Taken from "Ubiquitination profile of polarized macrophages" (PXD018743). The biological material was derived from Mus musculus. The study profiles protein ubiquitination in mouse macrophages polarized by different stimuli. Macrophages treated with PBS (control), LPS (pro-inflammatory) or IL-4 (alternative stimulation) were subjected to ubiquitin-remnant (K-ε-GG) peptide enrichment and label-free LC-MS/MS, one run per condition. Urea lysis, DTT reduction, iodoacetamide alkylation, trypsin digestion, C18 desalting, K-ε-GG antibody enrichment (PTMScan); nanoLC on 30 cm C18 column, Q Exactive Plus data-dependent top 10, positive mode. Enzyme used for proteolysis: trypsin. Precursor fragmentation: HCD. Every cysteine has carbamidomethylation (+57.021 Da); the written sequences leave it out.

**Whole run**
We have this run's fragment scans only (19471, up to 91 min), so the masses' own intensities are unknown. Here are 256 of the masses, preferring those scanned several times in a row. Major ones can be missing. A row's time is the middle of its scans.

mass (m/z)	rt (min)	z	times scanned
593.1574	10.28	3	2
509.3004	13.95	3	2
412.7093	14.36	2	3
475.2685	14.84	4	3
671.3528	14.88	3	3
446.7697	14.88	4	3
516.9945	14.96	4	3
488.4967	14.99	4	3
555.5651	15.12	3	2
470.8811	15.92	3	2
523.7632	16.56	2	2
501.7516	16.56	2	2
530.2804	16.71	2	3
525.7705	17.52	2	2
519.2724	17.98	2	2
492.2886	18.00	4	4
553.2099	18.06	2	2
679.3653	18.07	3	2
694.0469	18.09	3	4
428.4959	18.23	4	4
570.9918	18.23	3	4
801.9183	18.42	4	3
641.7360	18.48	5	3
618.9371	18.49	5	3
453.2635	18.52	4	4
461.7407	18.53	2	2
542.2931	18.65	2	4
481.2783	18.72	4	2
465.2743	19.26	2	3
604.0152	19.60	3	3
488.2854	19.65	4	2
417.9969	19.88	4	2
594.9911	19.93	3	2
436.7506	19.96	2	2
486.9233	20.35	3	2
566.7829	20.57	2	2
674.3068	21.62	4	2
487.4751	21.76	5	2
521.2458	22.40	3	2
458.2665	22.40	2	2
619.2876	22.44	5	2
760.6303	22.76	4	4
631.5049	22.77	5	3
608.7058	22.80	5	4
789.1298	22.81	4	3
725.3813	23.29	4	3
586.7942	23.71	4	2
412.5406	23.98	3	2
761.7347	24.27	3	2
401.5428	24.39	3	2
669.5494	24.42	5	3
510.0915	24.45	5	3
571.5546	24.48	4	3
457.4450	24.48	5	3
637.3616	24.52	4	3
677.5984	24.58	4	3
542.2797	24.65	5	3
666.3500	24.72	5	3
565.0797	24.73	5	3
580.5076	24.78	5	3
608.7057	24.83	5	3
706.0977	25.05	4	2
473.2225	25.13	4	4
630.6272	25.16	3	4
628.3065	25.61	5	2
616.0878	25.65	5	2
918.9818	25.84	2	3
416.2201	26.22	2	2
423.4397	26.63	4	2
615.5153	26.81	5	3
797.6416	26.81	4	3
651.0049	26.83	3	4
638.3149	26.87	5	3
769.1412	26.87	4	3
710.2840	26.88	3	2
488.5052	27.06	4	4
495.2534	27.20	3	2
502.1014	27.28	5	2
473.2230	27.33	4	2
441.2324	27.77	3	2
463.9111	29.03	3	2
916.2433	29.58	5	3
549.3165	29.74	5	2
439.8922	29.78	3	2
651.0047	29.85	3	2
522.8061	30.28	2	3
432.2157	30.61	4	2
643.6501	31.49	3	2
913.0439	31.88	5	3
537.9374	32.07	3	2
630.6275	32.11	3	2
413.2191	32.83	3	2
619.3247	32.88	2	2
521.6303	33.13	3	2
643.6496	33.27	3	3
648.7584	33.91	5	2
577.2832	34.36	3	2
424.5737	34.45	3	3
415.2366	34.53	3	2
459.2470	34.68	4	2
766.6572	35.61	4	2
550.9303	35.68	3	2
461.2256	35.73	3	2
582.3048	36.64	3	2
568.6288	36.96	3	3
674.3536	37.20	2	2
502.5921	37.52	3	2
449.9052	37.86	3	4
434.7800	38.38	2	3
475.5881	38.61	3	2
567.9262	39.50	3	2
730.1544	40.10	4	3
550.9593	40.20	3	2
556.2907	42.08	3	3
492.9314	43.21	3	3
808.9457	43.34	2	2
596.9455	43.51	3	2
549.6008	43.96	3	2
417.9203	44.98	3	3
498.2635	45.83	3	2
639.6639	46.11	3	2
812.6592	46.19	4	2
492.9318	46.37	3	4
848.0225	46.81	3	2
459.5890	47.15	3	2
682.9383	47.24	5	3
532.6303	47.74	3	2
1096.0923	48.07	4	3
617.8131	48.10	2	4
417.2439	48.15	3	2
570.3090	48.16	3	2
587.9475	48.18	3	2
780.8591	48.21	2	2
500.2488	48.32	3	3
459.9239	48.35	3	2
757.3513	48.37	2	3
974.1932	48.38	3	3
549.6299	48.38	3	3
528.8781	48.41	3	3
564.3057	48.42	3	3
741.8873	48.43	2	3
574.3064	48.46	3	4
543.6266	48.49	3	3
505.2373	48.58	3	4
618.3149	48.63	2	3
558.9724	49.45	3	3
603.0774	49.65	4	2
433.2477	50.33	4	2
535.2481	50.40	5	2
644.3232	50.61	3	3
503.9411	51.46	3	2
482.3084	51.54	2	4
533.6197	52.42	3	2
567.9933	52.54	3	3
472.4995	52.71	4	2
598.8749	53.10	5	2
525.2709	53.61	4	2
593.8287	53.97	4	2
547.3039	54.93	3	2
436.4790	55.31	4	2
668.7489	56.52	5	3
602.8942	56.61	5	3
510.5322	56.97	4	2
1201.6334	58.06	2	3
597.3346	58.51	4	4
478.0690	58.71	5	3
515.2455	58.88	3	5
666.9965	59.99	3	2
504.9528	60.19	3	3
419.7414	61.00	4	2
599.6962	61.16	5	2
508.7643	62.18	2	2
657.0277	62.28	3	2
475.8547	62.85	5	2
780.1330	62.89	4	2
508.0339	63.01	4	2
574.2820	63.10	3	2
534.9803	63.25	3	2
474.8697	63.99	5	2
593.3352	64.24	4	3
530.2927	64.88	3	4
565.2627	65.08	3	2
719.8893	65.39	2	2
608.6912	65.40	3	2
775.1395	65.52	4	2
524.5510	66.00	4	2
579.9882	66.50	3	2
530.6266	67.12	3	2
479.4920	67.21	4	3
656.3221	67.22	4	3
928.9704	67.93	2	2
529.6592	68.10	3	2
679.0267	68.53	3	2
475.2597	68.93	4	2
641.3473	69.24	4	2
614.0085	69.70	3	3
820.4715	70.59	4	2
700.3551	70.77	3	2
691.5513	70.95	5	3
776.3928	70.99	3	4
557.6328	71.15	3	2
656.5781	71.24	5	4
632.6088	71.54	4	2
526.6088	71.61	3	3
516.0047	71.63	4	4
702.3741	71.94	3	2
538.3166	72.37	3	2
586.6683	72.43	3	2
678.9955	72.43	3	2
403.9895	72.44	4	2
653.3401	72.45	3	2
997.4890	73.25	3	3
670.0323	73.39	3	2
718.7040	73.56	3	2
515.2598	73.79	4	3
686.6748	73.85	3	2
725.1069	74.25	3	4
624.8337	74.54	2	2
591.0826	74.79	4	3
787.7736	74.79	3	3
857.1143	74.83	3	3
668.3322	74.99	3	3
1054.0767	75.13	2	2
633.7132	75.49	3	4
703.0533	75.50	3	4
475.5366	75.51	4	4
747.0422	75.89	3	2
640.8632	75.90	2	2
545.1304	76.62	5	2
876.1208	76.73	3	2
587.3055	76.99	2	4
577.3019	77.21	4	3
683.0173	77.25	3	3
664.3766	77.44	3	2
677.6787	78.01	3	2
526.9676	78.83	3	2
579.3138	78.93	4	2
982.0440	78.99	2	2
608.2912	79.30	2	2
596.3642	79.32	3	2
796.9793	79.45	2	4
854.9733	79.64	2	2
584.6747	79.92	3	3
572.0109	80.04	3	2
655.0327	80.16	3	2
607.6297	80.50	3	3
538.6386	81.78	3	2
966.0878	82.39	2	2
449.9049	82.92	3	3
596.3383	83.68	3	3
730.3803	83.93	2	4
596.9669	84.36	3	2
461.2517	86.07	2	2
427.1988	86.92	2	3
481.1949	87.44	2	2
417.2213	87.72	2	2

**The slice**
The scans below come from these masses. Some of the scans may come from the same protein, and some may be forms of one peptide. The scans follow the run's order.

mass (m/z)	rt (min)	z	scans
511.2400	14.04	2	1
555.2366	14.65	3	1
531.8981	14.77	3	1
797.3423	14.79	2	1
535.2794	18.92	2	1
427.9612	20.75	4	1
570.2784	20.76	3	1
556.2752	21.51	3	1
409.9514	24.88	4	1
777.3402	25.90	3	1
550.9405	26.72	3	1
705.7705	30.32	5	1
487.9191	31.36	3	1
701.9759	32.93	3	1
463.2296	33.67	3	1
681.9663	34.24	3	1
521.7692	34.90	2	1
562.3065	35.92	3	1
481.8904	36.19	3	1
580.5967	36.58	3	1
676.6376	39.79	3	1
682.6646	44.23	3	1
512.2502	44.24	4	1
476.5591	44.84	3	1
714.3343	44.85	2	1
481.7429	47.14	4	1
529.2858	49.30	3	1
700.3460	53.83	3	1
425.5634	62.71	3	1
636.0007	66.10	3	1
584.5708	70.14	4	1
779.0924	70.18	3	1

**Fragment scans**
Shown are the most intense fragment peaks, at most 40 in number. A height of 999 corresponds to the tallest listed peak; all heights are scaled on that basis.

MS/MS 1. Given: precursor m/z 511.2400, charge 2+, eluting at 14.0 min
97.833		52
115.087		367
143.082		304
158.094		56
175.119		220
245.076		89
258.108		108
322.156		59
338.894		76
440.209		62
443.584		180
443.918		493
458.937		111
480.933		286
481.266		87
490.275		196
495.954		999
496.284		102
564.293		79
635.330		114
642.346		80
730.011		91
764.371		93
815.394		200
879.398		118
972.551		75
Candidate peptides:
* AADEAK[GG]M[Oxidation]R [99%]
Assigned peaks:
97.833		52 n/a
115.087		367 a2
143.082		304 b2
158.094		56 y1-NH3
175.119		220 y1
245.076		89 n/a
258.108		108 b3
322.156		59 y2
338.894		76 n/a
440.209		62 y6^2
443.584		180 n/a
443.918		493 n/a
458.937		111 n/a
480.933		286 n/a
481.266		87 n/a
490.275		196 n/a
495.954		999 n/a
496.284		102 n/a
564.293		79 y3
635.330		114 y4
642.346		80 n/a
730.011		91 n/a
764.371		93 y5
815.394		200 n/a
879.398		118 y6
972.551		75 n/a

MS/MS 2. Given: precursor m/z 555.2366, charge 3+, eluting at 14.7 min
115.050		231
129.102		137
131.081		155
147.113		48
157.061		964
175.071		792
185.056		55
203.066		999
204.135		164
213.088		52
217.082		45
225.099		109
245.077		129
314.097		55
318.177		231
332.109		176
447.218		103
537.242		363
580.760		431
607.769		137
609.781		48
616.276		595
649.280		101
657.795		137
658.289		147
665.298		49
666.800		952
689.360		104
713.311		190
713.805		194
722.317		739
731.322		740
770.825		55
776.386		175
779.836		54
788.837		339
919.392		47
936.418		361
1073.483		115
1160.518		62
Candidate peptides:
* SDETASHCSK[GG]ENGK [99%]
Assigned peaks:
115.050		231 n/a
129.102		137 y1-H2O
131.081		155 n/a
147.113		48 y1
157.061		964 n/a
175.071		792 a2
185.056		55 b2-H2O
203.066		999 b2
204.135		164 y2
213.088		52 n/a
217.082		45 DE-CO internal
225.099		109 SH internal
245.077		129 DE internal
314.097		55 b3-H2O
318.177		231 y3
332.109		176 b3
447.218		103 y4
537.242		363 y8^2
580.760		431 y9^2
607.769		137 y10-NH3^2
609.781		48 n/a
616.276		595 y10^2
649.280		101 n/a
657.795		137 y11-H2O^2
658.289		147 y11-NH3^2
665.298		49 n/a
666.800		952 y11^2
689.360		104 y5
713.311		190 n/a
713.805		194 n/a
722.317		739 y12-H2O^2
731.322		740 y12^2
770.825		55 n/a
776.386		175 y6
779.836		54 y13-H2O^2
788.837		339 y13^2
919.392		47 y7-NH3
936.418		361 y7
1073.483		115 y8
1160.518		62 y9

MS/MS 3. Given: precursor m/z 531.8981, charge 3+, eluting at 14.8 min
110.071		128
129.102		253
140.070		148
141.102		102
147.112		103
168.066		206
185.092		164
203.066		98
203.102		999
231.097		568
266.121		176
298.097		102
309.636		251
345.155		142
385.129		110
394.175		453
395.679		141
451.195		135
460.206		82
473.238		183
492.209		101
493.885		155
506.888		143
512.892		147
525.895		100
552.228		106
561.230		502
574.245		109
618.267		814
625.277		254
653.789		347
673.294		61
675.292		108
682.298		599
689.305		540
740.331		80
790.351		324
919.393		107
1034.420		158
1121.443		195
Candidate peptides:
* TEK[GG]SDETASHCSK [99%]
Assigned peaks:
110.071		128 H immonium
129.102		253 y1-H2O
140.070		148 n/a
141.102		102 n/a
147.112		103 y1
168.066		206 n/a
185.092		164 n/a
203.066		98 SD internal
203.102		999 a2
231.097		568 b2
266.121		176 y4^2
298.097		102 HC internal
309.636		251 y5^2
345.155		142 y6^2
385.129		110 SHC internal
394.175		453 y3
395.679		141 y7^2
451.195		135 y8-H2O^2
460.206		82 n/a
473.238		183 b3
492.209		101 n/a
493.885		155 n/a
506.888		143 n/a
512.892		147 n/a
525.895		100 prec-H2O^3
552.228		106 y10-H2O^2
561.230		502 y10^2
574.245		109 EK[GG]SD internal
618.267		814 y5
625.277		254 n/a
653.789		347 n/a
673.294		61 y11-H2O^2
675.292		108 b5
682.298		599 y11^2
689.305		540 y6
740.331		80 n/a
790.351		324 y7
919.393		107 y8
1034.420		158 y9
1121.443		195 y10

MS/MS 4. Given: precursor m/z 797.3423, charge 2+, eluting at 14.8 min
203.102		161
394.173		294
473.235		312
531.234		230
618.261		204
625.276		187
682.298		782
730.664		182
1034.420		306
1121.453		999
The same neutral mass as scan 3, in a different charge state and at about the same time. The peaks in common include that scan's b3, y3, y5, y9, y10 and y11^2.
Candidate peptides:
* TEK[GG]SDETASHCSK [99%]
Assigned peaks:
203.102		161 a2
394.173		294 y3
473.235		312 b3
531.234		230 y4
618.261		204 y5
625.276		187 n/a
682.298		782 y11^2
730.664		182 n/a
1034.420		306 y9
1121.453		999 y10

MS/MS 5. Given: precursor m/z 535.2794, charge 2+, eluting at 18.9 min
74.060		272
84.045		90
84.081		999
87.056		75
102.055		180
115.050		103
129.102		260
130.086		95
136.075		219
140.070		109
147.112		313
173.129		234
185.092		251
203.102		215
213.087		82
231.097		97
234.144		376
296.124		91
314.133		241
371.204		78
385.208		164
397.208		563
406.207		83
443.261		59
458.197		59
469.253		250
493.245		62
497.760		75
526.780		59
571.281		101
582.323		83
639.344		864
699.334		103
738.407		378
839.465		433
Candidate peptides:
* ETTVK[GG]YSK [99%]
Assigned peaks:
74.060		272 T immonium
84.045		90 E-H2O immonium
84.081		999 K-NH3 immonium
87.056		75 n/a
102.055		180 a1
115.050		103 n/a
129.102		260 y1-H2O
130.086		95 y1-NH3
136.075		219 Y immonium
140.070		109 n/a
147.112		313 y1
173.129		234 n/a
185.092		251 n/a
203.102		215 a2
213.087		82 b2-H2O
231.097		97 b2
234.144		376 y2
296.124		91 n/a
314.133		241 b3-H2O
371.204		78 n/a
385.208		164 n/a
397.208		563 y3
406.207		83 K[GG]Y internal
443.261		59 TVK[GG] internal
458.197		59 n/a
469.253		250 n/a
493.245		62 n/a
497.760		75 n/a
526.780		59 n/a
571.281		101 n/a
582.323		83 n/a
639.344		864 y4
699.334		103 n/a
738.407		378 y5
839.465		433 y6

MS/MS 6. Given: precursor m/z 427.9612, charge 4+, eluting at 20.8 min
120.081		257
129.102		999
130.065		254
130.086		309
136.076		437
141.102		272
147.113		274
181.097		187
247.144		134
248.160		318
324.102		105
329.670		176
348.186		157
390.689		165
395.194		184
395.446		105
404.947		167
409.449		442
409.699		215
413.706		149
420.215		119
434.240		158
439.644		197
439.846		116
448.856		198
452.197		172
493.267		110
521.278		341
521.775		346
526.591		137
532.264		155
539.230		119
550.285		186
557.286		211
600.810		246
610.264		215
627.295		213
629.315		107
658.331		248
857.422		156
Candidate peptides:
* KYCSAK[GG]AQHSWTK [99%]
Assigned peaks:
120.081		257 n/a
129.102		999 y1-H2O
130.065		254 n/a
130.086		309 y1-NH3
136.076		437 Y immonium
141.102		272 n/a
147.113		274 y1
181.097		187 n/a
247.144		134 n/a
248.160		318 y2
324.102		105 n/a
329.670		176 y5^2
348.186		157 n/a
390.689		165 n/a
395.194		184 n/a
395.446		105 n/a
404.947		167 n/a
409.449		442 n/a
409.699		215 n/a
413.706		149 n/a
420.215		119 y7-H2O^2
434.240		158 y3
439.644		197 n/a
439.846		116 n/a
448.856		198 n/a
452.197		172 b3
493.267		110 n/a
521.278		341 y4
521.775		346 n/a
526.591		137 n/a
532.264		155 n/a
539.230		119 b4
550.285		186 y8^2
557.286		211 n/a
600.810		246 n/a
610.264		215 b5
627.295		213 n/a
629.315		107 y10^2
658.331		248 y5
857.422		156 y7

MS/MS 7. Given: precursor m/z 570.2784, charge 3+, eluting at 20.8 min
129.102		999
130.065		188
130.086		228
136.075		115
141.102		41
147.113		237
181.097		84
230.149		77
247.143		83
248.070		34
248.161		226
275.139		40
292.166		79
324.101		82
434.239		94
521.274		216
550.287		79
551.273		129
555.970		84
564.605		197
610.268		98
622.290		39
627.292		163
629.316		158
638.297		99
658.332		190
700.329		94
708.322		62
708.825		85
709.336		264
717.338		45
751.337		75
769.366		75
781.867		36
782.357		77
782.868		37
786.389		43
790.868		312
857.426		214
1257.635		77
The same neutral mass as scan 6, in a different charge state and at about the same time. Shared peaks include scan 6's y1, y2, y3, y4, y5, y7, y8^2 and y10^2.
Candidate peptides:
* KYCSAK[GG]AQHSWTK [99%]
Assigned peaks:
129.102		999 y1-H2O
130.065		188 n/a
130.086		228 y1-NH3
136.075		115 Y immonium
141.102		41 n/a
147.113		237 y1
181.097		84 n/a
230.149		77 y2-H2O
247.143		83 n/a
248.070		34 CS internal
248.161		226 y2
275.139		40 b2-NH3
292.166		79 b2
324.101		82 YC internal
434.239		94 y3
521.274		216 y4
550.287		79 y8^2
551.273		129 n/a
555.970		84 n/a
564.605		197 prec-NH3^3
610.268		98 b5
622.290		39 n/a
627.292		163 n/a
629.316		158 y10^2
638.297		99 b10^2
658.332		190 y5
700.329		94 y11-H2O^2
708.322		62 n/a
708.825		85 n/a
709.336		264 y11^2
717.338		45 n/a
751.337		75 n/a
769.366		75 y6-NH3
781.867		36 b12^2
782.357		77 y12-NH3^2
782.868		37 n/a
786.389		43 y6
790.868		312 y12^2
857.426		214 y7
1257.635		77 y10

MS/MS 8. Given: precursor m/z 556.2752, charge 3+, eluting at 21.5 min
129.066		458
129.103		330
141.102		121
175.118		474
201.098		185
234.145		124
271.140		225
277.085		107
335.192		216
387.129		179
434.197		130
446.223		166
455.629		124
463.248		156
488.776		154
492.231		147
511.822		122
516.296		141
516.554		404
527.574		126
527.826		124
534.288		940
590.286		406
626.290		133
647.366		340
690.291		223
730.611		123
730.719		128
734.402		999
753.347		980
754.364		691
Candidate peptides:
* QQM[Oxidation]ETGK[GG]SLAQTSK [99%]
Assigned peaks:
129.066		458 n/a
129.103		330 y1-H2O
141.102		121 n/a
175.118		474 n/a
201.098		185 n/a
234.145		124 y2
271.140		225 n/a
277.085		107 n/a
335.192		216 y3
387.129		179 b3-NH3
434.197		130 n/a
446.223		166 y4-NH3
455.629		124 n/a
463.248		156 y4
488.776		154 y8^2
492.231		147 n/a
511.822		122 n/a
516.296		141 n/a
516.554		404 n/a
527.574		126 n/a
527.826		124 n/a
534.288		940 y5
590.286		406 n/a
626.290		133 n/a
647.366		340 y6
690.291		223 n/a
730.611		123 n/a
730.719		128 n/a
734.402		999 y7
753.347		980 n/a
754.364		691 n/a

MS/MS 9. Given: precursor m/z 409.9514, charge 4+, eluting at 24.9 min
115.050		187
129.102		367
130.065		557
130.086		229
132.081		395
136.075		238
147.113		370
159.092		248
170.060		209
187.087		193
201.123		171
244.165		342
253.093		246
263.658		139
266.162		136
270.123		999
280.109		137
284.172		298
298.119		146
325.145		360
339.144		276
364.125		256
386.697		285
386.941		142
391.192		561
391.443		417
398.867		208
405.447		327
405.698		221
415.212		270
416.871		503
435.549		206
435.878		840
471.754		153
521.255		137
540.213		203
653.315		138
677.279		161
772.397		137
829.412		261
Candidate peptides:
* QWQDHISSEK[GG]HK [99%]
Assigned peaks:
115.050		187 n/a
129.102		367 y1-H2O
130.065		557 n/a
130.086		229 y1-NH3
132.081		395 n/a
136.075		238 n/a
147.113		370 y1
159.092		248 W immonium
170.060		209 n/a
187.087		193 n/a
201.123		171 n/a
244.165		342 n/a
253.093		246 n/a
263.658		139 y3^2
266.162		136 y2-H2O
270.123		999 n/a
280.109		137 n/a
284.172		298 y2
298.119		146 b2-NH3
325.145		360 n/a
339.144		276 b5-H2O^2
364.125		256 n/a
386.697		285 n/a
386.941		142 n/a
391.192		561 n/a
391.443		417 n/a
398.867		208 y9^3
405.447		327 prec-H2O^4
405.698		221 prec-NH3^4
415.212		270 y6^2
416.871		503 n/a
435.549		206 n/a
435.878		840 n/a
471.754		153 y7^2
521.255		137 n/a
540.213		203 n/a
653.315		138 y10-NH3^2
677.279		161 b5-H2O
772.397		137 n/a
829.412		261 y6

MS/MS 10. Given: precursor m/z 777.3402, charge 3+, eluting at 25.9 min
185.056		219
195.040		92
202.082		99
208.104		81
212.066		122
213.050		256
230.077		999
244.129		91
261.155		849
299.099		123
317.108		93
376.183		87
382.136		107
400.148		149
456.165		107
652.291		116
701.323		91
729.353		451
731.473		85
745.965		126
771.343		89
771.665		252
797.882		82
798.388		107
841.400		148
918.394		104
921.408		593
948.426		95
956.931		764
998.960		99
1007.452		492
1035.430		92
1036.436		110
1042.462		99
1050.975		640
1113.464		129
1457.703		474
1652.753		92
Candidate peptides:
* DNSTACSHPVTK[GG]HEFEDNK [99%]
Assigned peaks:
185.056		219 n/a
195.040		92 n/a
202.082		99 a2
208.104		81 n/a
212.066		122 b2-H2O
213.050		256 b2-NH3
230.077		999 b2
244.129		91 y2-NH3
261.155		849 y2
299.099		123 b3-H2O
317.108		93 b3
376.183		87 y3
382.136		107 n/a
400.148		149 b4-H2O
456.165		107 ACSH internal
652.291		116 y5
701.323		91 n/a
729.353		451 y11^2
731.473		85 n/a
745.965		126 n/a
771.343		89 prec-H2O^3
771.665		252 prec-NH3^3
797.882		82 y12^2
798.388		107 y12^2 13C
841.400		148 y13^2
918.394		104 y7
921.408		593 y14^2
948.426		95 y15-NH3^2
956.931		764 y15^2
998.960		99 n/a
1007.452		492 y16^2
1035.430		92 b17^2
1036.436		110 n/a
1042.462		99 y17-NH3^2
1050.975		640 y17^2
1113.464		129 n/a
1457.703		474 y11
1652.753		92 n/a

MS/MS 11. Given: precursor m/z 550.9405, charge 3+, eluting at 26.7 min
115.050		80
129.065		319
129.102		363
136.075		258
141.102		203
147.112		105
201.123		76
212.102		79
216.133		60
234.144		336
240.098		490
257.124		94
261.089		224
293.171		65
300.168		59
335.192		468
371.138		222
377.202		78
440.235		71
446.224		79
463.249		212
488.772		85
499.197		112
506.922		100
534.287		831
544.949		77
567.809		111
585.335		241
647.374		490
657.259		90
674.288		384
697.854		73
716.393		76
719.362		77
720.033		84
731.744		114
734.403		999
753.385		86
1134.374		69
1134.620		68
Relative to scan 8, the neutral mass is about 16.00 Da lighter. Shared peaks include that scan's y2, y3, y4, y5, y6, y7 and y8^2.
Candidate peptides:
* QQMETGK[GG]SLAQTSK [99%]
Assigned peaks:
115.050		80 n/a
129.065		319 n/a
129.102		363 y1-H2O
136.075		258 n/a
141.102		203 n/a
147.112		105 y1
201.123		76 SL internal
212.102		79 n/a
216.133		60 y2-H2O
234.144		336 y2
240.098		490 b2-NH3
257.124		94 b2
261.089		224 ME internal
293.171		65 n/a
300.168		59 GK[GG] internal
335.192		468 y3
371.138		222 b3-NH3
377.202		78 n/a
440.235		71 n/a
446.224		79 y4-NH3
463.249		212 y4
488.772		85 y8^2
499.197		112 b4-H2O
506.922		100 n/a
534.287		831 y5
544.949		77 n/a
567.809		111 y10^2
585.335		241 n/a
647.374		490 y6
657.259		90 b6-H2O
674.288		384 n/a
697.854		73 y12^2
716.393		76 y7-H2O
719.362		77 n/a
720.033		84 n/a
731.744		114 n/a
734.403		999 y7
753.385		86 n/a
1134.374		69 n/a
1134.620		68 n/a

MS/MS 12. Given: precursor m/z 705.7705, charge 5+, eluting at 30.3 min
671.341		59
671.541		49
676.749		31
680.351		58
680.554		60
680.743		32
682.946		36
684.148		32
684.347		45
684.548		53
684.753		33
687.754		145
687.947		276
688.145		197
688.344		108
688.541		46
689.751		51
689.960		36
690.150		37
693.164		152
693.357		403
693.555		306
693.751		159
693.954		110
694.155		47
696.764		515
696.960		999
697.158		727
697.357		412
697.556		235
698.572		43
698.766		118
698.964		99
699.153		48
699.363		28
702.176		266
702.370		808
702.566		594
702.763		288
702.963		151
Candidate peptides: unknown

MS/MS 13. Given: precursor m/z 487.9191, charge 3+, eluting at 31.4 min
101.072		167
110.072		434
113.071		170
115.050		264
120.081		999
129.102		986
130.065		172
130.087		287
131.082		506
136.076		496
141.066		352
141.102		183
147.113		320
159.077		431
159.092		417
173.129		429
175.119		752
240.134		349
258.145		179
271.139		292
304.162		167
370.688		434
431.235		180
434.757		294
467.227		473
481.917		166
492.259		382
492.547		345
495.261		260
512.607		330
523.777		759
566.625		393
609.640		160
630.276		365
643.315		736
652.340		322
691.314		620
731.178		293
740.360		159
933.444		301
Candidate peptides:
* GTGSLLK[GG]SHYER [99%]
Assigned peaks:
101.072		167 n/a
110.072		434 H immonium
113.071		170 n/a
115.050		264 n/a
120.081		999 n/a
129.102		986 n/a
130.065		172 n/a
130.087		287 n/a
131.082		506 a2
136.076		496 Y immonium
141.066		352 b2-H2O
141.102		183 n/a
147.113		320 n/a
159.077		431 b2
159.092		417 n/a
173.129		429 n/a
175.119		752 y1
240.134		349 GSL-H2O internal
258.145		179 GSL internal
271.139		292 n/a
304.162		167 y2
370.688		434 n/a
431.235		180 n/a
434.757		294 n/a
467.227		473 y3
481.917		166 prec-H2O^3
492.259		382 n/a
492.547		345 n/a
495.261		260 n/a
512.607		330 n/a
523.777		759 y7^2
566.625		393 n/a
609.640		160 n/a
630.276		365 n/a
643.315		736 n/a
652.340		322 y10^2
691.314		620 y5
731.178		293 n/a
740.360		159 n/a
933.444		301 y6

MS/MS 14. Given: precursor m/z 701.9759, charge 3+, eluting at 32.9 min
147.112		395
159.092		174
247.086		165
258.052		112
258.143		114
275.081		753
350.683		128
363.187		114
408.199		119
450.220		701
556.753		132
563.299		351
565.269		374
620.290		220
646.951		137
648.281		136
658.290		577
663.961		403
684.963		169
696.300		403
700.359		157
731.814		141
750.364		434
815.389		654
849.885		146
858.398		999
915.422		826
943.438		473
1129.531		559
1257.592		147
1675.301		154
Candidate peptides:
* NCNSEK[GG]QWQDHISSEK [99%]
Assigned peaks:
147.112		395 y1
159.092		174 W immonium
247.086		165 a2
258.052		112 b2-NH3
258.143		114 y2-H2O
275.081		753 b2
350.683		128 y6^2
363.187		114 y3
408.199		119 y7^2
450.220		701 y4
556.753		132 y9-NH3^2
563.299		351 y5
565.269		374 y9^2
620.290		220 y10-H2O^2
646.951		137 n/a
648.281		136 n/a
658.290		577 n/a
663.961		403 y15^3
684.963		169 n/a
696.300		403 prec-NH3^3
700.359		157 y6
731.814		141 n/a
750.364		434 y11^2
815.389		654 y7
849.885		146 y13-NH3^2
858.398		999 y13^2
915.422		826 y14^2
943.438		473 y8
1129.531		559 y9
1257.592		147 y10
1675.301		154 n/a

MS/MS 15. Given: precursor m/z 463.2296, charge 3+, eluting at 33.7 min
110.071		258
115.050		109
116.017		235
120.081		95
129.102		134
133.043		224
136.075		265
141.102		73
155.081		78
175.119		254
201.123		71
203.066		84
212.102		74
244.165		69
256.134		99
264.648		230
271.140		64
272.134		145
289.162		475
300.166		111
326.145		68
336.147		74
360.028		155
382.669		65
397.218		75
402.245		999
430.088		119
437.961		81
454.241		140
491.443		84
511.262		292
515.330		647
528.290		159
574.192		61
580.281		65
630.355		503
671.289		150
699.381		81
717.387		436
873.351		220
Candidate peptides:
* K[GG]GPGGCSDLLNR [99%]
Assigned peaks:
110.071		258 n/a
115.050		109 GG internal
116.017		235 n/a
120.081		95 n/a
129.102		134 n/a
133.043		224 C(cam) immonium
136.075		265 n/a
141.102		73 n/a
155.081		78 GP internal
175.119		254 y1
201.123		71 n/a
203.066		84 SD internal
212.102		74 GPG internal
244.165		69 n/a
256.134		99 b5^2
264.648		230 n/a
271.140		64 n/a
272.134		145 y2-NH3
289.162		475 y2
300.166		111 b2
326.145		68 n/a
336.147		74 b6^2
360.028		155 n/a
382.669		65 n/a
397.218		75 b3
402.245		999 y3
430.088		119 n/a
437.961		81 n/a
454.241		140 b4
491.443		84 n/a
511.262		292 b5
515.330		647 y4
528.290		159 n/a
574.192		61 PGGCSD internal
580.281		65 n/a
630.355		503 y5
671.289		150 b6
699.381		81 y6-H2O
717.387		436 y6
873.351		220 b8

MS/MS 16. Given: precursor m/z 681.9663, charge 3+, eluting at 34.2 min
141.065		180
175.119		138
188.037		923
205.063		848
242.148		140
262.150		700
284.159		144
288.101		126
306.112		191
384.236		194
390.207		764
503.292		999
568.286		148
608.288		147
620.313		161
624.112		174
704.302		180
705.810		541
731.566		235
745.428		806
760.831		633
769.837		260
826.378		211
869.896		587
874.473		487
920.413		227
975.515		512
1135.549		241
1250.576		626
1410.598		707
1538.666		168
Candidate peptides:
* GM[Oxidation]TSLQCDCTEK[GG]LQSR [99%]
Assigned peaks:
141.065		180 b2-CH4SO
175.119		138 y1
188.037		923 n/a
205.063		848 b2
242.148		140 LQ internal
262.150		700 y2
284.159		144 n/a
288.101		126 b3-H2O
306.112		191 b3
384.236		194 n/a
390.207		764 y3
503.292		999 y4
568.286		148 y8^2
608.288		147 n/a
620.313		161 n/a
624.112		174 n/a
704.302		180 n/a
705.810		541 y10^2
731.566		235 n/a
745.428		806 y5
760.831		633 y11-H2O^2
769.837		260 y11^2
826.378		211 y12^2
869.896		587 y13^2
874.473		487 y6
920.413		227 y14^2
975.515		512 y7
1135.549		241 y8
1250.576		626 y9
1410.598		707 y10
1538.666		168 y11

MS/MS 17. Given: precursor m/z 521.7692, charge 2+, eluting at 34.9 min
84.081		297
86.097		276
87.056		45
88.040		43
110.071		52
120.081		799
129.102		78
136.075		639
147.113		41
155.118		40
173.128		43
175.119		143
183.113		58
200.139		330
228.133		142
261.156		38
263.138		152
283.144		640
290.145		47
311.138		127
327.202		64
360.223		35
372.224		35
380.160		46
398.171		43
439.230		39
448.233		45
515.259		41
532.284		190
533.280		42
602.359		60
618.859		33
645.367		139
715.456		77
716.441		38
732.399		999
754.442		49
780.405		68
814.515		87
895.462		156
Candidate peptides:
* FYSIK[GG]DR [99%]
Assigned peaks:
84.081		297 n/a
86.097		276 L/I immonium
87.056		45 n/a
88.040		43 D immonium
110.071		52 n/a
120.081		799 F immonium
129.102		78 n/a
136.075		639 Y immonium
147.113		41 n/a
155.118		40 n/a
173.128		43 n/a
175.119		143 y1
183.113		58 n/a
200.139		330 n/a
228.133		142 n/a
261.156		38 n/a
263.138		152 n/a
283.144		640 a2
290.145		47 y2
311.138		127 b2
327.202		64 n/a
360.223		35 n/a
372.224		35 n/a
380.160		46 b3-H2O
398.171		43 b3
439.230		39 y6-H2O^2
448.233		45 y6^2
515.259		41 y3-NH3
532.284		190 y3
533.280		42 n/a
602.359		60 n/a
618.859		33 n/a
645.367		139 y4
715.456		77 n/a
716.441		38 n/a
732.399		999 y5
754.442		49 n/a
780.405		68 n/a
814.515		87 n/a
895.462		156 y6

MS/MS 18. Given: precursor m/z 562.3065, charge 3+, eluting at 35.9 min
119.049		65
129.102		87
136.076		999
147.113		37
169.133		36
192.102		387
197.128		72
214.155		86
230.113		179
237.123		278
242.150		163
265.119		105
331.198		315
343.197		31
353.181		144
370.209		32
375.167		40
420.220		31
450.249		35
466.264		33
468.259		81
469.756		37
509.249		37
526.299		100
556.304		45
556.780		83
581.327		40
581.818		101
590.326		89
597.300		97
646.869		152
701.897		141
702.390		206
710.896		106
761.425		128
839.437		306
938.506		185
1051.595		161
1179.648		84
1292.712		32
Candidate peptides:
* YTQLQLVK[GG]EHPSK [99%]
Assigned peaks:
119.049		65 n/a
129.102		87 y1-H2O
136.076		999 Y immonium
147.113		37 y1
169.133		36 n/a
192.102		387 n/a
197.128		72 n/a
214.155		86 QL-CO internal
230.113		179 TQ internal
237.123		278 a2
242.150		163 QL internal
265.119		105 b2
331.198		315 y3
343.197		31 TQL internal
353.181		144 n/a
370.209		32 QLQ internal
375.167		40 b3-H2O
420.220		31 y6^2
450.249		35 y4-H2O
466.264		33 n/a
468.259		81 y4
469.756		37 y7^2
509.249		37 K[GG]EH internal
526.299		100 y8^2
556.304		45 prec-H2O^3
556.780		83 n/a
581.327		40 y9-H2O^2
581.818		101 y9-NH3^2
590.326		89 y9^2
597.300		97 y5
646.869		152 y10^2
701.897		141 y11-H2O^2
702.390		206 y11-NH3^2
710.896		106 y11^2
761.425		128 y12^2
839.437		306 y6
938.506		185 y7
1051.595		161 y8
1179.648		84 y9
1292.712		32 n/a

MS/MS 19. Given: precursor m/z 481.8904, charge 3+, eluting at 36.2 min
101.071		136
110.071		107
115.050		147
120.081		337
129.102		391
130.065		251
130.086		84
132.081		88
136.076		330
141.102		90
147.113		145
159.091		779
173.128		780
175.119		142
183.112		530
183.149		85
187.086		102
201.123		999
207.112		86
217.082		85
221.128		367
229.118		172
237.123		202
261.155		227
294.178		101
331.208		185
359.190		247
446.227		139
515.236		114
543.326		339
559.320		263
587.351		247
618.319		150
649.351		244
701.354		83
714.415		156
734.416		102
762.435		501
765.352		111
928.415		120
Candidate peptides:
* EVWTYM[Oxidation]K[GG]DNK [99%]
Assigned peaks:
101.071		136 n/a
110.071		107 n/a
115.050		147 n/a
120.081		337 n/a
129.102		391 y1-H2O
130.065		251 n/a
130.086		84 y1-NH3
132.081		88 n/a
136.076		330 Y immonium
141.102		90 n/a
147.113		145 y1
159.091		779 W immonium
173.128		780 n/a
175.119		142 n/a
183.112		530 n/a
183.149		85 n/a
187.086		102 n/a
201.123		999 a2
207.112		86 n/a
217.082		85 n/a
221.128		367 n/a
229.118		172 b2
237.123		202 n/a
261.155		227 y2
294.178		101 n/a
331.208		185 n/a
359.190		247 n/a
446.227		139 n/a
515.236		114 y7^2
543.326		339 n/a
559.320		263 n/a
587.351		247 n/a
618.319		150 y4
649.351		244 n/a
701.354		83 y5-CH4SO
714.415		156 n/a
734.416		102 n/a
762.435		501 n/a
765.352		111 y5
928.415		120 y6

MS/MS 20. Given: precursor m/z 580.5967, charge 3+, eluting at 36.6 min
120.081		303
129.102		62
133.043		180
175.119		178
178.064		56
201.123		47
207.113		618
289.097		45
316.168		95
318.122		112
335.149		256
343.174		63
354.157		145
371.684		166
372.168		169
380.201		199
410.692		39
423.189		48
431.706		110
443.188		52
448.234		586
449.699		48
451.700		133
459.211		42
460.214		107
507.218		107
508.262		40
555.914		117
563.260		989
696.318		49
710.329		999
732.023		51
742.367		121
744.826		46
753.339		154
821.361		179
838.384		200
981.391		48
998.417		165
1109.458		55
Candidate peptides:
* SFHK[GG]QCQFDICR [99%]
Assigned peaks:
120.081		303 F immonium
129.102		62 n/a
133.043		180 C(cam) immonium
175.119		178 y1
178.064		56 n/a
201.123		47 n/a
207.113		618 a2
289.097		45 QC internal
316.168		95 n/a
318.122		112 y2-NH3
335.149		256 y2
343.174		63 n/a
354.157		145 b3-H2O
371.684		166 b5^2
372.168		169 b3
380.201		199 HK[GG] internal
410.692		39 y6-H2O^2
423.189		48 n/a
431.706		110 n/a
443.188		52 b6-NH3^2
448.234		586 y3
449.699		48 n/a
451.700		133 b6^2
459.211		42 n/a
460.214		107 n/a
507.218		107 b7-NH3^2
508.262		40 HK[GG]Q internal
555.914		117 n/a
563.260		989 y4
696.318		49 n/a
710.329		999 y5
732.023		51 n/a
742.367		121 b5
744.826		46 y10-NH3^2
753.339		154 y10^2
821.361		179 y6-NH3
838.384		200 y6
981.391		48 y7-NH3
998.417		165 y7
1109.458		55 y8-NH3

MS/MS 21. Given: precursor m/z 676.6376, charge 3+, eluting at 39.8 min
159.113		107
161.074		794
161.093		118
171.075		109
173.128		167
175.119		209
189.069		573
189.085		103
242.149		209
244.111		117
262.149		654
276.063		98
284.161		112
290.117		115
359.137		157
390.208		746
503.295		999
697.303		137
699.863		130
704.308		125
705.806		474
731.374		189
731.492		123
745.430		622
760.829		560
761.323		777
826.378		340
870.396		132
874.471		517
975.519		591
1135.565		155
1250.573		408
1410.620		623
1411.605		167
Relative to scan 16, this peptide measures about 15.99 Da lighter. Shared peaks include scan 16's y4, y5, y6, y7, y9, y10, y10^2 and y12^2.
Candidate peptides:
* GMTSLQCDCTEK[GG]LQSR [99%]
Assigned peaks:
159.113		107 n/a
161.074		794 a2
161.093		118 TS-CO internal
171.075		109 TS-H2O internal
173.128		167 n/a
175.119		209 y1
189.069		573 b2
189.085		103 TS internal
242.149		209 LQ internal
244.111		117 n/a
262.149		654 y2
276.063		98 CD internal
284.161		112 n/a
290.117		115 b3
359.137		157 b4-H2O
390.208		746 y3
503.295		999 y4
697.303		137 y10-NH3^2
699.863		130 n/a
704.308		125 n/a
705.806		474 y10^2
731.374		189 n/a
731.492		123 n/a
745.430		622 y5
760.829		560 y11-H2O^2
761.323		777 y11-NH3^2
826.378		340 y12^2
870.396		132 n/a
874.471		517 y6
975.519		591 y7
1135.565		155 n/a
1250.573		408 y9
1410.620		623 y10
1411.605		167 n/a

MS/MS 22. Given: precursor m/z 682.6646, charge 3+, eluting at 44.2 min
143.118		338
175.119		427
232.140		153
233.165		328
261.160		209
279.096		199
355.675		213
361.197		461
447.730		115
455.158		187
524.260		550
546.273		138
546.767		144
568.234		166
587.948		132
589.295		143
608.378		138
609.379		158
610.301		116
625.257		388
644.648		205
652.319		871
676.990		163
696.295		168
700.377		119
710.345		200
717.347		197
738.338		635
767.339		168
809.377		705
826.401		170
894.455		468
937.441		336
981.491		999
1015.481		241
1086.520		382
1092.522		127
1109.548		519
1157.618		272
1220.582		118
Candidate peptides:
* GISHDDIAQQSK[GG]QYWR [99%]
Assigned peaks:
143.118		338 a2
175.119		427 y1
232.140		153 n/a
233.165		328 n/a
261.160		209 n/a
279.096		199 n/a
355.675		213 n/a
361.197		461 y2
447.730		115 y5^2
455.158		187 n/a
524.260		550 y3
546.273		138 y7-H2O^2
546.767		144 y7-NH3^2
568.234		166 n/a
587.948		132 n/a
589.295		143 n/a
608.378		138 n/a
609.379		158 n/a
610.301		116 y8-H2O^2
625.257		388 b6
644.648		205 n/a
652.319		871 y4
676.990		163 prec-NH3^3
696.295		168 n/a
700.377		119 n/a
710.345		200 a7
717.347		197 n/a
738.338		635 b7
767.339		168 n/a
809.377		705 b8
826.401		170 y12^2
894.455		468 y5
937.441		336 b9
981.491		999 y6
1015.481		241 n/a
1086.520		382 n/a
1092.522		127 y7-NH3
1109.548		519 y7
1157.618		272 n/a
1220.582		118 y8-NH3

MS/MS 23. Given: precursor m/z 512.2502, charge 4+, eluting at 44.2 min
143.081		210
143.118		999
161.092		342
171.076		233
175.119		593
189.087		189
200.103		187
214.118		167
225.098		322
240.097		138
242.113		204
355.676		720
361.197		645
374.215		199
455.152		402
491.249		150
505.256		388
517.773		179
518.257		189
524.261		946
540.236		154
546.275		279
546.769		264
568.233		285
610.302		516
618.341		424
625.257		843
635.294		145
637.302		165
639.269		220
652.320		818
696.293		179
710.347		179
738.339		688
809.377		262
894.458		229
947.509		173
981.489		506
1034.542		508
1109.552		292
Same neutral mass as scan 22, at another charge and at about the same time. Recurring here: scan 22's b8, y1, y2, y3, y4, y5, y6 and y7.
Candidate peptides:
* GISHDDIAQQSK[GG]QYWR [99%]
Assigned peaks:
143.081		210 n/a
143.118		999 a2
161.092		342 n/a
171.076		233 n/a
175.119		593 y1
189.087		189 n/a
200.103		187 AQ internal
214.118		167 n/a
225.098		322 SH internal
240.097		138 n/a
242.113		204 n/a
355.676		720 n/a
361.197		645 y2
374.215		199 n/a
455.152		402 SHDD internal
491.249		150 y6^2
505.256		388 n/a
517.773		179 n/a
518.257		189 n/a
524.261		946 y3
540.236		154 n/a
546.275		279 y7-H2O^2
546.769		264 y7-NH3^2
568.233		285 n/a
610.302		516 y8-H2O^2
618.341		424 n/a
625.257		843 b6
635.294		145 y4-NH3
637.302		165 n/a
639.269		220 n/a
652.320		818 y4
696.293		179 n/a
710.347		179 a7
738.339		688 b7
809.377		262 b8
894.458		229 y5
947.509		173 n/a
981.489		506 y6
1034.542		508 n/a
1109.552		292 y7

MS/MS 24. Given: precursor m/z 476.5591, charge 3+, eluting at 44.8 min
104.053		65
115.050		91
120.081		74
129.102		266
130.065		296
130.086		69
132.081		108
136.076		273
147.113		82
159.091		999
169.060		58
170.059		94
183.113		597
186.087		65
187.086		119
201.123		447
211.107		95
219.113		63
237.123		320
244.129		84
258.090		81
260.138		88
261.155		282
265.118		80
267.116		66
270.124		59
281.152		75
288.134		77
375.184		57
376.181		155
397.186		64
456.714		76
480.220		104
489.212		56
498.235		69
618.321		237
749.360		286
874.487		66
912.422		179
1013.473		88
Relative to scan 19, this peptide measures about 15.99 Da lighter. The peaks in common include that scan's y1, y2 and y4. Shifted by that mass: scan 19's y5 to 749.360, y6 to 912.422.
Candidate peptides:
* EVWTYMK[GG]DNK [99%]
Assigned peaks:
104.053		65 M immonium
115.050		91 n/a
120.081		74 n/a
129.102		266 y1-H2O
130.065		296 n/a
130.086		69 y1-NH3
132.081		108 n/a
136.076		273 Y immonium
147.113		82 y1
159.091		999 W immonium
169.060		58 n/a
170.059		94 n/a
183.113		597 n/a
186.087		65 n/a
187.086		119 n/a
201.123		447 a2
211.107		95 b2-H2O
219.113		63 n/a
237.123		320 TY-CO internal
244.129		84 y2-NH3
258.090		81 n/a
260.138		88 WT-CO internal
261.155		282 y2
265.118		80 TY internal
267.116		66 n/a
270.124		59 WT-H2O internal
281.152		75 n/a
288.134		77 WT internal
375.184		57 y5^2
376.181		155 y3
397.186		64 b3-H2O
456.714		76 y6^2
480.220		104 n/a
489.212		56 MK[GG]D internal
498.235		69 b4-H2O
618.321		237 y4
749.360		286 y5
874.487		66 n/a
912.422		179 y6
1013.473		88 y7

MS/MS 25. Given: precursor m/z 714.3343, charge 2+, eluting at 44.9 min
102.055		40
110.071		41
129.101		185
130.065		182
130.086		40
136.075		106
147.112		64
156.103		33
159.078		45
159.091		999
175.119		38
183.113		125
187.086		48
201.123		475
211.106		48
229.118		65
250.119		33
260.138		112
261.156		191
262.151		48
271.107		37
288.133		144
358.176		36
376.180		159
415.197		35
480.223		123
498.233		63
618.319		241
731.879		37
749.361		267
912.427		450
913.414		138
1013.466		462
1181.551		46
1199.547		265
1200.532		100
Same neutral mass as scan 24, in a different charge state and at about the same time. Shared peaks include scan 24's y1, y2, y3, y4, y5, y6 and y7.
Candidate peptides:
* EVWTYMK[GG]DNK [99%]
Assigned peaks:
102.055		40 a1
110.071		41 n/a
129.101		185 y1-H2O
130.065		182 n/a
130.086		40 y1-NH3
136.075		106 Y immonium
147.112		64 y1
156.103		33 n/a
159.078		45 n/a
159.091		999 W immonium
175.119		38 n/a
183.113		125 n/a
187.086		48 n/a
201.123		475 a2
211.106		48 b2-H2O
229.118		65 b2
250.119		33 n/a
260.138		112 WT-CO internal
261.156		191 y2
262.151		48 n/a
271.107		37 n/a
288.133		144 WT internal
358.176		36 y3-H2O
376.180		159 y3
415.197		35 b3
480.223		123 n/a
498.233		63 b4-H2O
618.319		241 y4
731.879		37 n/a
749.361		267 y5
912.427		450 y6
913.414		138 n/a
1013.466		462 y7
1181.551		46 y8-H2O
1199.547		265 y8
1200.532		100 n/a

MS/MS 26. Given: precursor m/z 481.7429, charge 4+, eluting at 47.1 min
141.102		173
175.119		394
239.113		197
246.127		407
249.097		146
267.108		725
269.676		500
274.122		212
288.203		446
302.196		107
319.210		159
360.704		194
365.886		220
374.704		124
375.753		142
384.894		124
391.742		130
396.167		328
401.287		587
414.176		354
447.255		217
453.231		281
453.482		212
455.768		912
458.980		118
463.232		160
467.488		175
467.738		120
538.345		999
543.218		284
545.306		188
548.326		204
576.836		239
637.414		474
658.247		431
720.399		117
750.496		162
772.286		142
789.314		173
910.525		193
Candidate peptides:
* HEFEDNK[GG]CLVHILR [99%]
Assigned peaks:
141.102		173 n/a
175.119		394 y1
239.113		197 a2
246.127		407 CL-CO internal
249.097		146 b2-H2O
267.108		725 b2
269.676		500 y4^2
274.122		212 CL internal
288.203		446 y2
302.196		107 n/a
319.210		159 y5^2
360.704		194 n/a
365.886		220 n/a
374.704		124 n/a
375.753		142 y6^2
384.894		124 y8^3
391.742		130 n/a
396.167		328 b3-H2O
401.287		587 y3
414.176		354 b3
447.255		217 y7-NH3^2
453.231		281 n/a
453.482		212 n/a
455.768		912 y7^2
458.980		118 n/a
463.232		160 n/a
467.488		175 n/a
467.738		120 n/a
538.345		999 y4
543.218		284 b4
545.306		188 n/a
548.326		204 n/a
576.836		239 y8^2
637.414		474 y5
658.247		431 b5
720.399		117 n/a
750.496		162 y6
772.286		142 b6
789.314		173 n/a
910.525		193 y7

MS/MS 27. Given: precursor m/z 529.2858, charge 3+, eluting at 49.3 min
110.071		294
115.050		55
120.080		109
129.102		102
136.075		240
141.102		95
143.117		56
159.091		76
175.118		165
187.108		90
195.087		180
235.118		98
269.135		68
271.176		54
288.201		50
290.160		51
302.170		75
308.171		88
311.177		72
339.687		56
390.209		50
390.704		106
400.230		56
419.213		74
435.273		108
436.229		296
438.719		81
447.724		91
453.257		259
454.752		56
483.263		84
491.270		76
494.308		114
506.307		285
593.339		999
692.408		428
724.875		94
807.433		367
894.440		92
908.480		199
Candidate peptides:
* HGLQK[GG]TDVSAFLR [99%]
Assigned peaks:
110.071		294 H immonium
115.050		55 n/a
120.080		109 F immonium
129.102		102 n/a
136.075		240 n/a
141.102		95 n/a
143.117		56 n/a
159.091		76 n/a
175.118		165 y1
187.108		90 VS internal
195.087		180 b2
235.118		98 n/a
269.135		68 n/a
271.176		54 y2-NH3
288.201		50 y2
290.160		51 b3-H2O
302.170		75 n/a
308.171		88 b3
311.177		72 n/a
339.687		56 b5^2
390.209		50 b6^2
390.704		106 n/a
400.230		56 n/a
419.213		74 n/a
435.273		108 y3
436.229		296 b4
438.719		81 b7-H2O^2
447.724		91 b7^2
453.257		259 n/a
454.752		56 n/a
483.263		84 n/a
491.270		76 n/a
494.308		114 n/a
506.307		285 y4
593.339		999 y5
692.408		428 y6
724.875		94 n/a
807.433		367 y7
894.440		92 b7
908.480		199 y8

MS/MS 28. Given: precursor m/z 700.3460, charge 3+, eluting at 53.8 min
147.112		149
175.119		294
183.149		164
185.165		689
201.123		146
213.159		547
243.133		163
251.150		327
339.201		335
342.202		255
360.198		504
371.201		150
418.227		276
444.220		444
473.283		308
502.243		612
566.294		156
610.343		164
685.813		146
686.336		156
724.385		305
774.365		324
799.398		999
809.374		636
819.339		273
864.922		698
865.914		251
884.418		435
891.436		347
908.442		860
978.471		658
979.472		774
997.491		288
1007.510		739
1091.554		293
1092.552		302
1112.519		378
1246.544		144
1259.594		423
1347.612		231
Candidate peptides:
* K[GG]QMPLQFDLCNHIANR [99%]
Assigned peaks:
147.112		149 n/a
175.119		294 y1
183.149		164 n/a
185.165		689 n/a
201.123		146 n/a
213.159		547 n/a
243.133		163 n/a
251.150		327 n/a
339.201		335 PLQ internal
342.202		255 n/a
360.198		504 y3
371.201		150 b2
418.227		276 n/a
444.220		444 n/a
473.283		308 y4
502.243		612 b3
566.294		156 n/a
610.343		164 y5
685.813		146 y11-NH3^2
686.336		156 n/a
724.385		305 y6
774.365		324 n/a
799.398		999 y13^2
809.374		636 n/a
819.339		273 n/a
864.922		698 y14^2
865.914		251 n/a
884.418		435 y7
891.436		347 n/a
908.442		860 n/a
978.471		658 n/a
979.472		774 n/a
997.491		288 y8
1007.510		739 n/a
1091.554		293 n/a
1092.552		302 n/a
1112.519		378 y9
1246.544		144 n/a
1259.594		423 y10
1347.612		231 n/a

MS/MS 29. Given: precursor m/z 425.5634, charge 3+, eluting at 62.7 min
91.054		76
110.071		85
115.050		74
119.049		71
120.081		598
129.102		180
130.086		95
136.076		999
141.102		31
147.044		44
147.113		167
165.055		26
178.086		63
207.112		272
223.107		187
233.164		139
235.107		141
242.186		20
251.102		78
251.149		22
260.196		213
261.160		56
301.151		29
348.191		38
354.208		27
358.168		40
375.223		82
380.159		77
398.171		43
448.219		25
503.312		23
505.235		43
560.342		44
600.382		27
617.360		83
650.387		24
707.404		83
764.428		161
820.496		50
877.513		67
Candidate peptides:
* YSFLFK[GG]DLK [99%]
Assigned peaks:
91.054		76 n/a
110.071		85 n/a
115.050		74 n/a
119.049		71 n/a
120.081		598 F immonium
129.102		180 y1-H2O
130.086		95 y1-NH3
136.076		999 Y immonium
141.102		31 n/a
147.044		44 n/a
147.113		167 y1
165.055		26 n/a
178.086		63 n/a
207.112		272 SF-CO internal
223.107		187 a2
233.164		139 FL-CO internal
235.107		141 SF internal
242.186		20 y2-H2O
251.102		78 b2
251.149		22 n/a
260.196		213 y2
261.160		56 FL internal
301.151		29 n/a
348.191		38 SFL internal
354.208		27 n/a
358.168		40 n/a
375.223		82 y3
380.159		77 b3-H2O
398.171		43 b3
448.219		25 n/a
503.312		23 n/a
505.235		43 n/a
560.342		44 n/a
600.382		27 n/a
617.360		83 y4
650.387		24 n/a
707.404		83 n/a
764.428		161 y5
820.496		50 n/a
877.513		67 y6

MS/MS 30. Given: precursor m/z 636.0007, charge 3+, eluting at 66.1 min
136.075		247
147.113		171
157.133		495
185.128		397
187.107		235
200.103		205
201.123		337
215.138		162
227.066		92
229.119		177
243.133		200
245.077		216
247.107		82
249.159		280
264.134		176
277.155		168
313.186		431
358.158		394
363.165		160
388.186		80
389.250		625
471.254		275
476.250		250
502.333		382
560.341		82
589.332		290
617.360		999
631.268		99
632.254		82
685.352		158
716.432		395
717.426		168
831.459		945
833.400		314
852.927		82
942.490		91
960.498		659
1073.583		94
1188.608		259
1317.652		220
Candidate peptides:
* LAQYLEDLEDVDLK[GG]K [99%]
Assigned peaks:
136.075		247 Y immonium
147.113		171 y1
157.133		495 a2
185.128		397 b2
187.107		235 n/a
200.103		205 AQ internal
201.123		337 DL-CO internal
215.138		162 LE-CO internal
227.066		92 ED-H2O internal
229.119		177 DL internal
243.133		200 LE internal
245.077		216 ED internal
247.107		82 n/a
249.159		280 YL-CO internal
264.134		176 n/a
277.155		168 YL internal
313.186		431 b3
358.158		394 LED internal
363.165		160 AQY internal
388.186		80 n/a
389.250		625 y2
471.254		275 DLK[GG] internal
476.250		250 b4
502.333		382 y3
560.341		82 n/a
589.332		290 b5
617.360		999 y4
631.268		99 n/a
632.254		82 n/a
685.352		158 n/a
716.432		395 y5
717.426		168 n/a
831.459		945 y6
833.400		314 b7
852.927		82 y13-NH3^2
942.490		91 y7-H2O
960.498		659 y7
1073.583		94 y8
1188.608		259 y9
1317.652		220 y10

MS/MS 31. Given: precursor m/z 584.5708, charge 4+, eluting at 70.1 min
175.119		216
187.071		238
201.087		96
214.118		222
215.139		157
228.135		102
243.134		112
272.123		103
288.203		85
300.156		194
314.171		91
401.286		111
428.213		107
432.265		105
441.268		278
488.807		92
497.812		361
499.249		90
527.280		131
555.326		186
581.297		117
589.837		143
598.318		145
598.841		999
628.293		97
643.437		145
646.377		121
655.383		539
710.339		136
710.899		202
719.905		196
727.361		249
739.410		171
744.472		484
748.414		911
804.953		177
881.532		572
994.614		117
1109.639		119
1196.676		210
Candidate peptides:
* VNLEAAELGEISDIHTK[GG]LLR [99%]
Assigned peaks:
175.119		216 y1
187.071		238 GE internal
201.087		96 EA internal
214.118		222 b2
215.139		157 LE-CO internal
228.135		102 NL internal
243.134		112 LE internal
272.123		103 EAA internal
288.203		85 y2
300.156		194 ELG internal
314.171		91 LEA internal
401.286		111 y3
428.213		107 NLEA internal
432.265		105 y6-H2O^2
441.268		278 y6^2
488.807		92 y7-H2O^2
497.812		361 y7^2
499.249		90 n/a
527.280		131 b5
555.326		186 y8^2
581.297		117 b6-NH3
589.837		143 y9-H2O^2
598.318		145 b6
598.841		999 y9^2
628.293		97 n/a
643.437		145 n/a
646.377		121 y10-H2O^2
655.383		539 y10^2
710.339		136 b7-NH3
710.899		202 y11-H2O^2
719.905		196 y11^2
727.361		249 b7
739.410		171 y12-H2O^2
744.472		484 y5
748.414		911 y12^2
804.953		177 y13^2
881.532		572 y6
994.614		117 y7
1109.639		119 y8
1196.676		210 y9

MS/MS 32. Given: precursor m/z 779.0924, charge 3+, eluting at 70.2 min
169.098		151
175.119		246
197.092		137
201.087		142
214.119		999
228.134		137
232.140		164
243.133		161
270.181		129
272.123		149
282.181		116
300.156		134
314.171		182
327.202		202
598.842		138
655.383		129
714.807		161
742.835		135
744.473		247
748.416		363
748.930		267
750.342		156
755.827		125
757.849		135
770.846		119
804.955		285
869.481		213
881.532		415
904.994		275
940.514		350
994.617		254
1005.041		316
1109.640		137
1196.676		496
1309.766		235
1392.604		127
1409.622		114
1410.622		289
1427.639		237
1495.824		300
Same neutral mass as scan 31, at another charge and at about the same time. Recurring here: that scan's y6, y7, y8, y9, y9^2, y10^2, y12^2 and y13^2.
Candidate peptides:
* VNLEAAELGEISDIHTK[GG]LLR [99%]
Assigned peaks:
169.098		151 n/a
175.119		246 y1
197.092		137 b2-NH3
201.087		142 EA internal
214.119		999 b2
228.134		137 NL internal
232.140		164 n/a
243.133		161 LE internal
270.181		129 n/a
272.123		149 EAA internal
282.181		116 n/a
300.156		134 ELG internal
314.171		182 LEA internal
327.202		202 b3
598.842		138 y9^2
655.383		129 y10^2
714.807		161 n/a
742.835		135 n/a
744.473		247 y5
748.416		363 y12^2
748.930		267 n/a
750.342		156 n/a
755.827		125 n/a
757.849		135 n/a
770.846		119 n/a
804.955		285 y13^2
869.481		213 y14^2
881.532		415 y6
904.994		275 y15^2
940.514		350 y16^2
994.617		254 y7
1005.041		316 y17^2
1109.640		137 y8
1196.676		496 y9
1309.766		235 y10
1392.604		127 n/a
1409.622		114 n/a
1410.622		289 n/a
1427.639		237 n/a
1495.824		300 y12

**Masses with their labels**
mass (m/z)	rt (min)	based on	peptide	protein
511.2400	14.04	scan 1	AADEAK[GG]M[Oxidation]R	Dhx15
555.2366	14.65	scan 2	SDETASHCSK[GG]ENGK	Zc3h7a
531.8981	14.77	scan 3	TEK[GG]SDETASHCSK	Zc3h7a
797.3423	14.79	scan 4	TEK[GG]SDETASHCSK	Zc3h7a
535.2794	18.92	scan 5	ETTVK[GG]YSK	Zc3h7a
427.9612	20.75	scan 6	KYCSAK[GG]AQHSWTK	Zc3h7a
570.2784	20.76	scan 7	KYCSAK[GG]AQHSWTK	Zc3h7a
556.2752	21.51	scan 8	QQM[Oxidation]ETGK[GG]SLAQTSK	Nlrp3
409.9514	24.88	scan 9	QWQDHISSEK[GG]HK	Zc3h7a
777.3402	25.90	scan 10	DNSTACSHPVTK[GG]HEFEDNK	Zc3h7a
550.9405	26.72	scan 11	QQMETGK[GG]SLAQTSK	Nlrp3
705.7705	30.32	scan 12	unknown	-
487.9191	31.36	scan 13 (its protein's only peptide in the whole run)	GTGSLLK[GG]SHYER	Kdm5a (rests on one peptide)
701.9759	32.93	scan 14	NCNSEK[GG]QWQDHISSEK	Zc3h7a
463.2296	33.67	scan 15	K[GG]GPGGCSDLLNR	Nlrp3
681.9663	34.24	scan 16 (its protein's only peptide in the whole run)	GM[Oxidation]TSLQCDCTEK[GG]LQSR	Dcun1d5 (rests on one peptide)
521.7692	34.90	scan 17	FYSIK[GG]DR	Nlrp3
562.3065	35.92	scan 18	YTQLQLVK[GG]EHPSK	Nlrp3
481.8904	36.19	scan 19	EVWTYM[Oxidation]K[GG]DNK	Zc3h7a
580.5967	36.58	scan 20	SFHK[GG]QCQFDICR	Zc3h7a
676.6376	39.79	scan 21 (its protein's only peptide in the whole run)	GMTSLQCDCTEK[GG]LQSR	Dcun1d5 (rests on one peptide)
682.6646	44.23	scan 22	GISHDDIAQQSK[GG]QYWR	Zc3h7a
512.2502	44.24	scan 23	GISHDDIAQQSK[GG]QYWR	Zc3h7a
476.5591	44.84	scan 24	EVWTYMK[GG]DNK	Zc3h7a
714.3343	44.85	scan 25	EVWTYMK[GG]DNK	Zc3h7a
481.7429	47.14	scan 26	HEFEDNK[GG]CLVHILR	Zc3h7a
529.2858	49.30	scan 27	HGLQK[GG]TDVSAFLR	Nlrp3
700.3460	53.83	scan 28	K[GG]QMPLQFDLCNHIANR	Zc3h7a
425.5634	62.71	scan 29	YSFLFK[GG]DLK	Zc3h7a
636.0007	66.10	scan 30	LAQYLEDLEDVDLK[GG]K	Nlrp3
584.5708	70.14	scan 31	VNLEAAELGEISDIHTK[GG]LLR	Tbk1
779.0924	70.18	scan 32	VNLEAAELGEISDIHTK[GG]LLR	Tbk1

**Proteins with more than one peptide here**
- Scans 2, 3, 4, 5, 6, 7, 9, 10, 14, 19, 20, 22, 23, 24, 25, 26, 28 and 29: 13 peptides of C3H1-type domain-containing protein (Zc3h7a, Q3UBH9). These scans cover residues 588-621, 624-635, 667-682, 728-740, 765-780, 799-808, 825-841, 864-881 and 962-970 of its 970 residues.
- Scans 8, 11, 15, 17, 18, 27 and 30: 6 peptides of NACHT, LRR and PYD domains-containing protein 3 (Nlrp3, Q8R4B8). These scans cover residues 8-22, 144-150, 164-176, 420-433, 488-500 and 543-554 of its 1033 residues.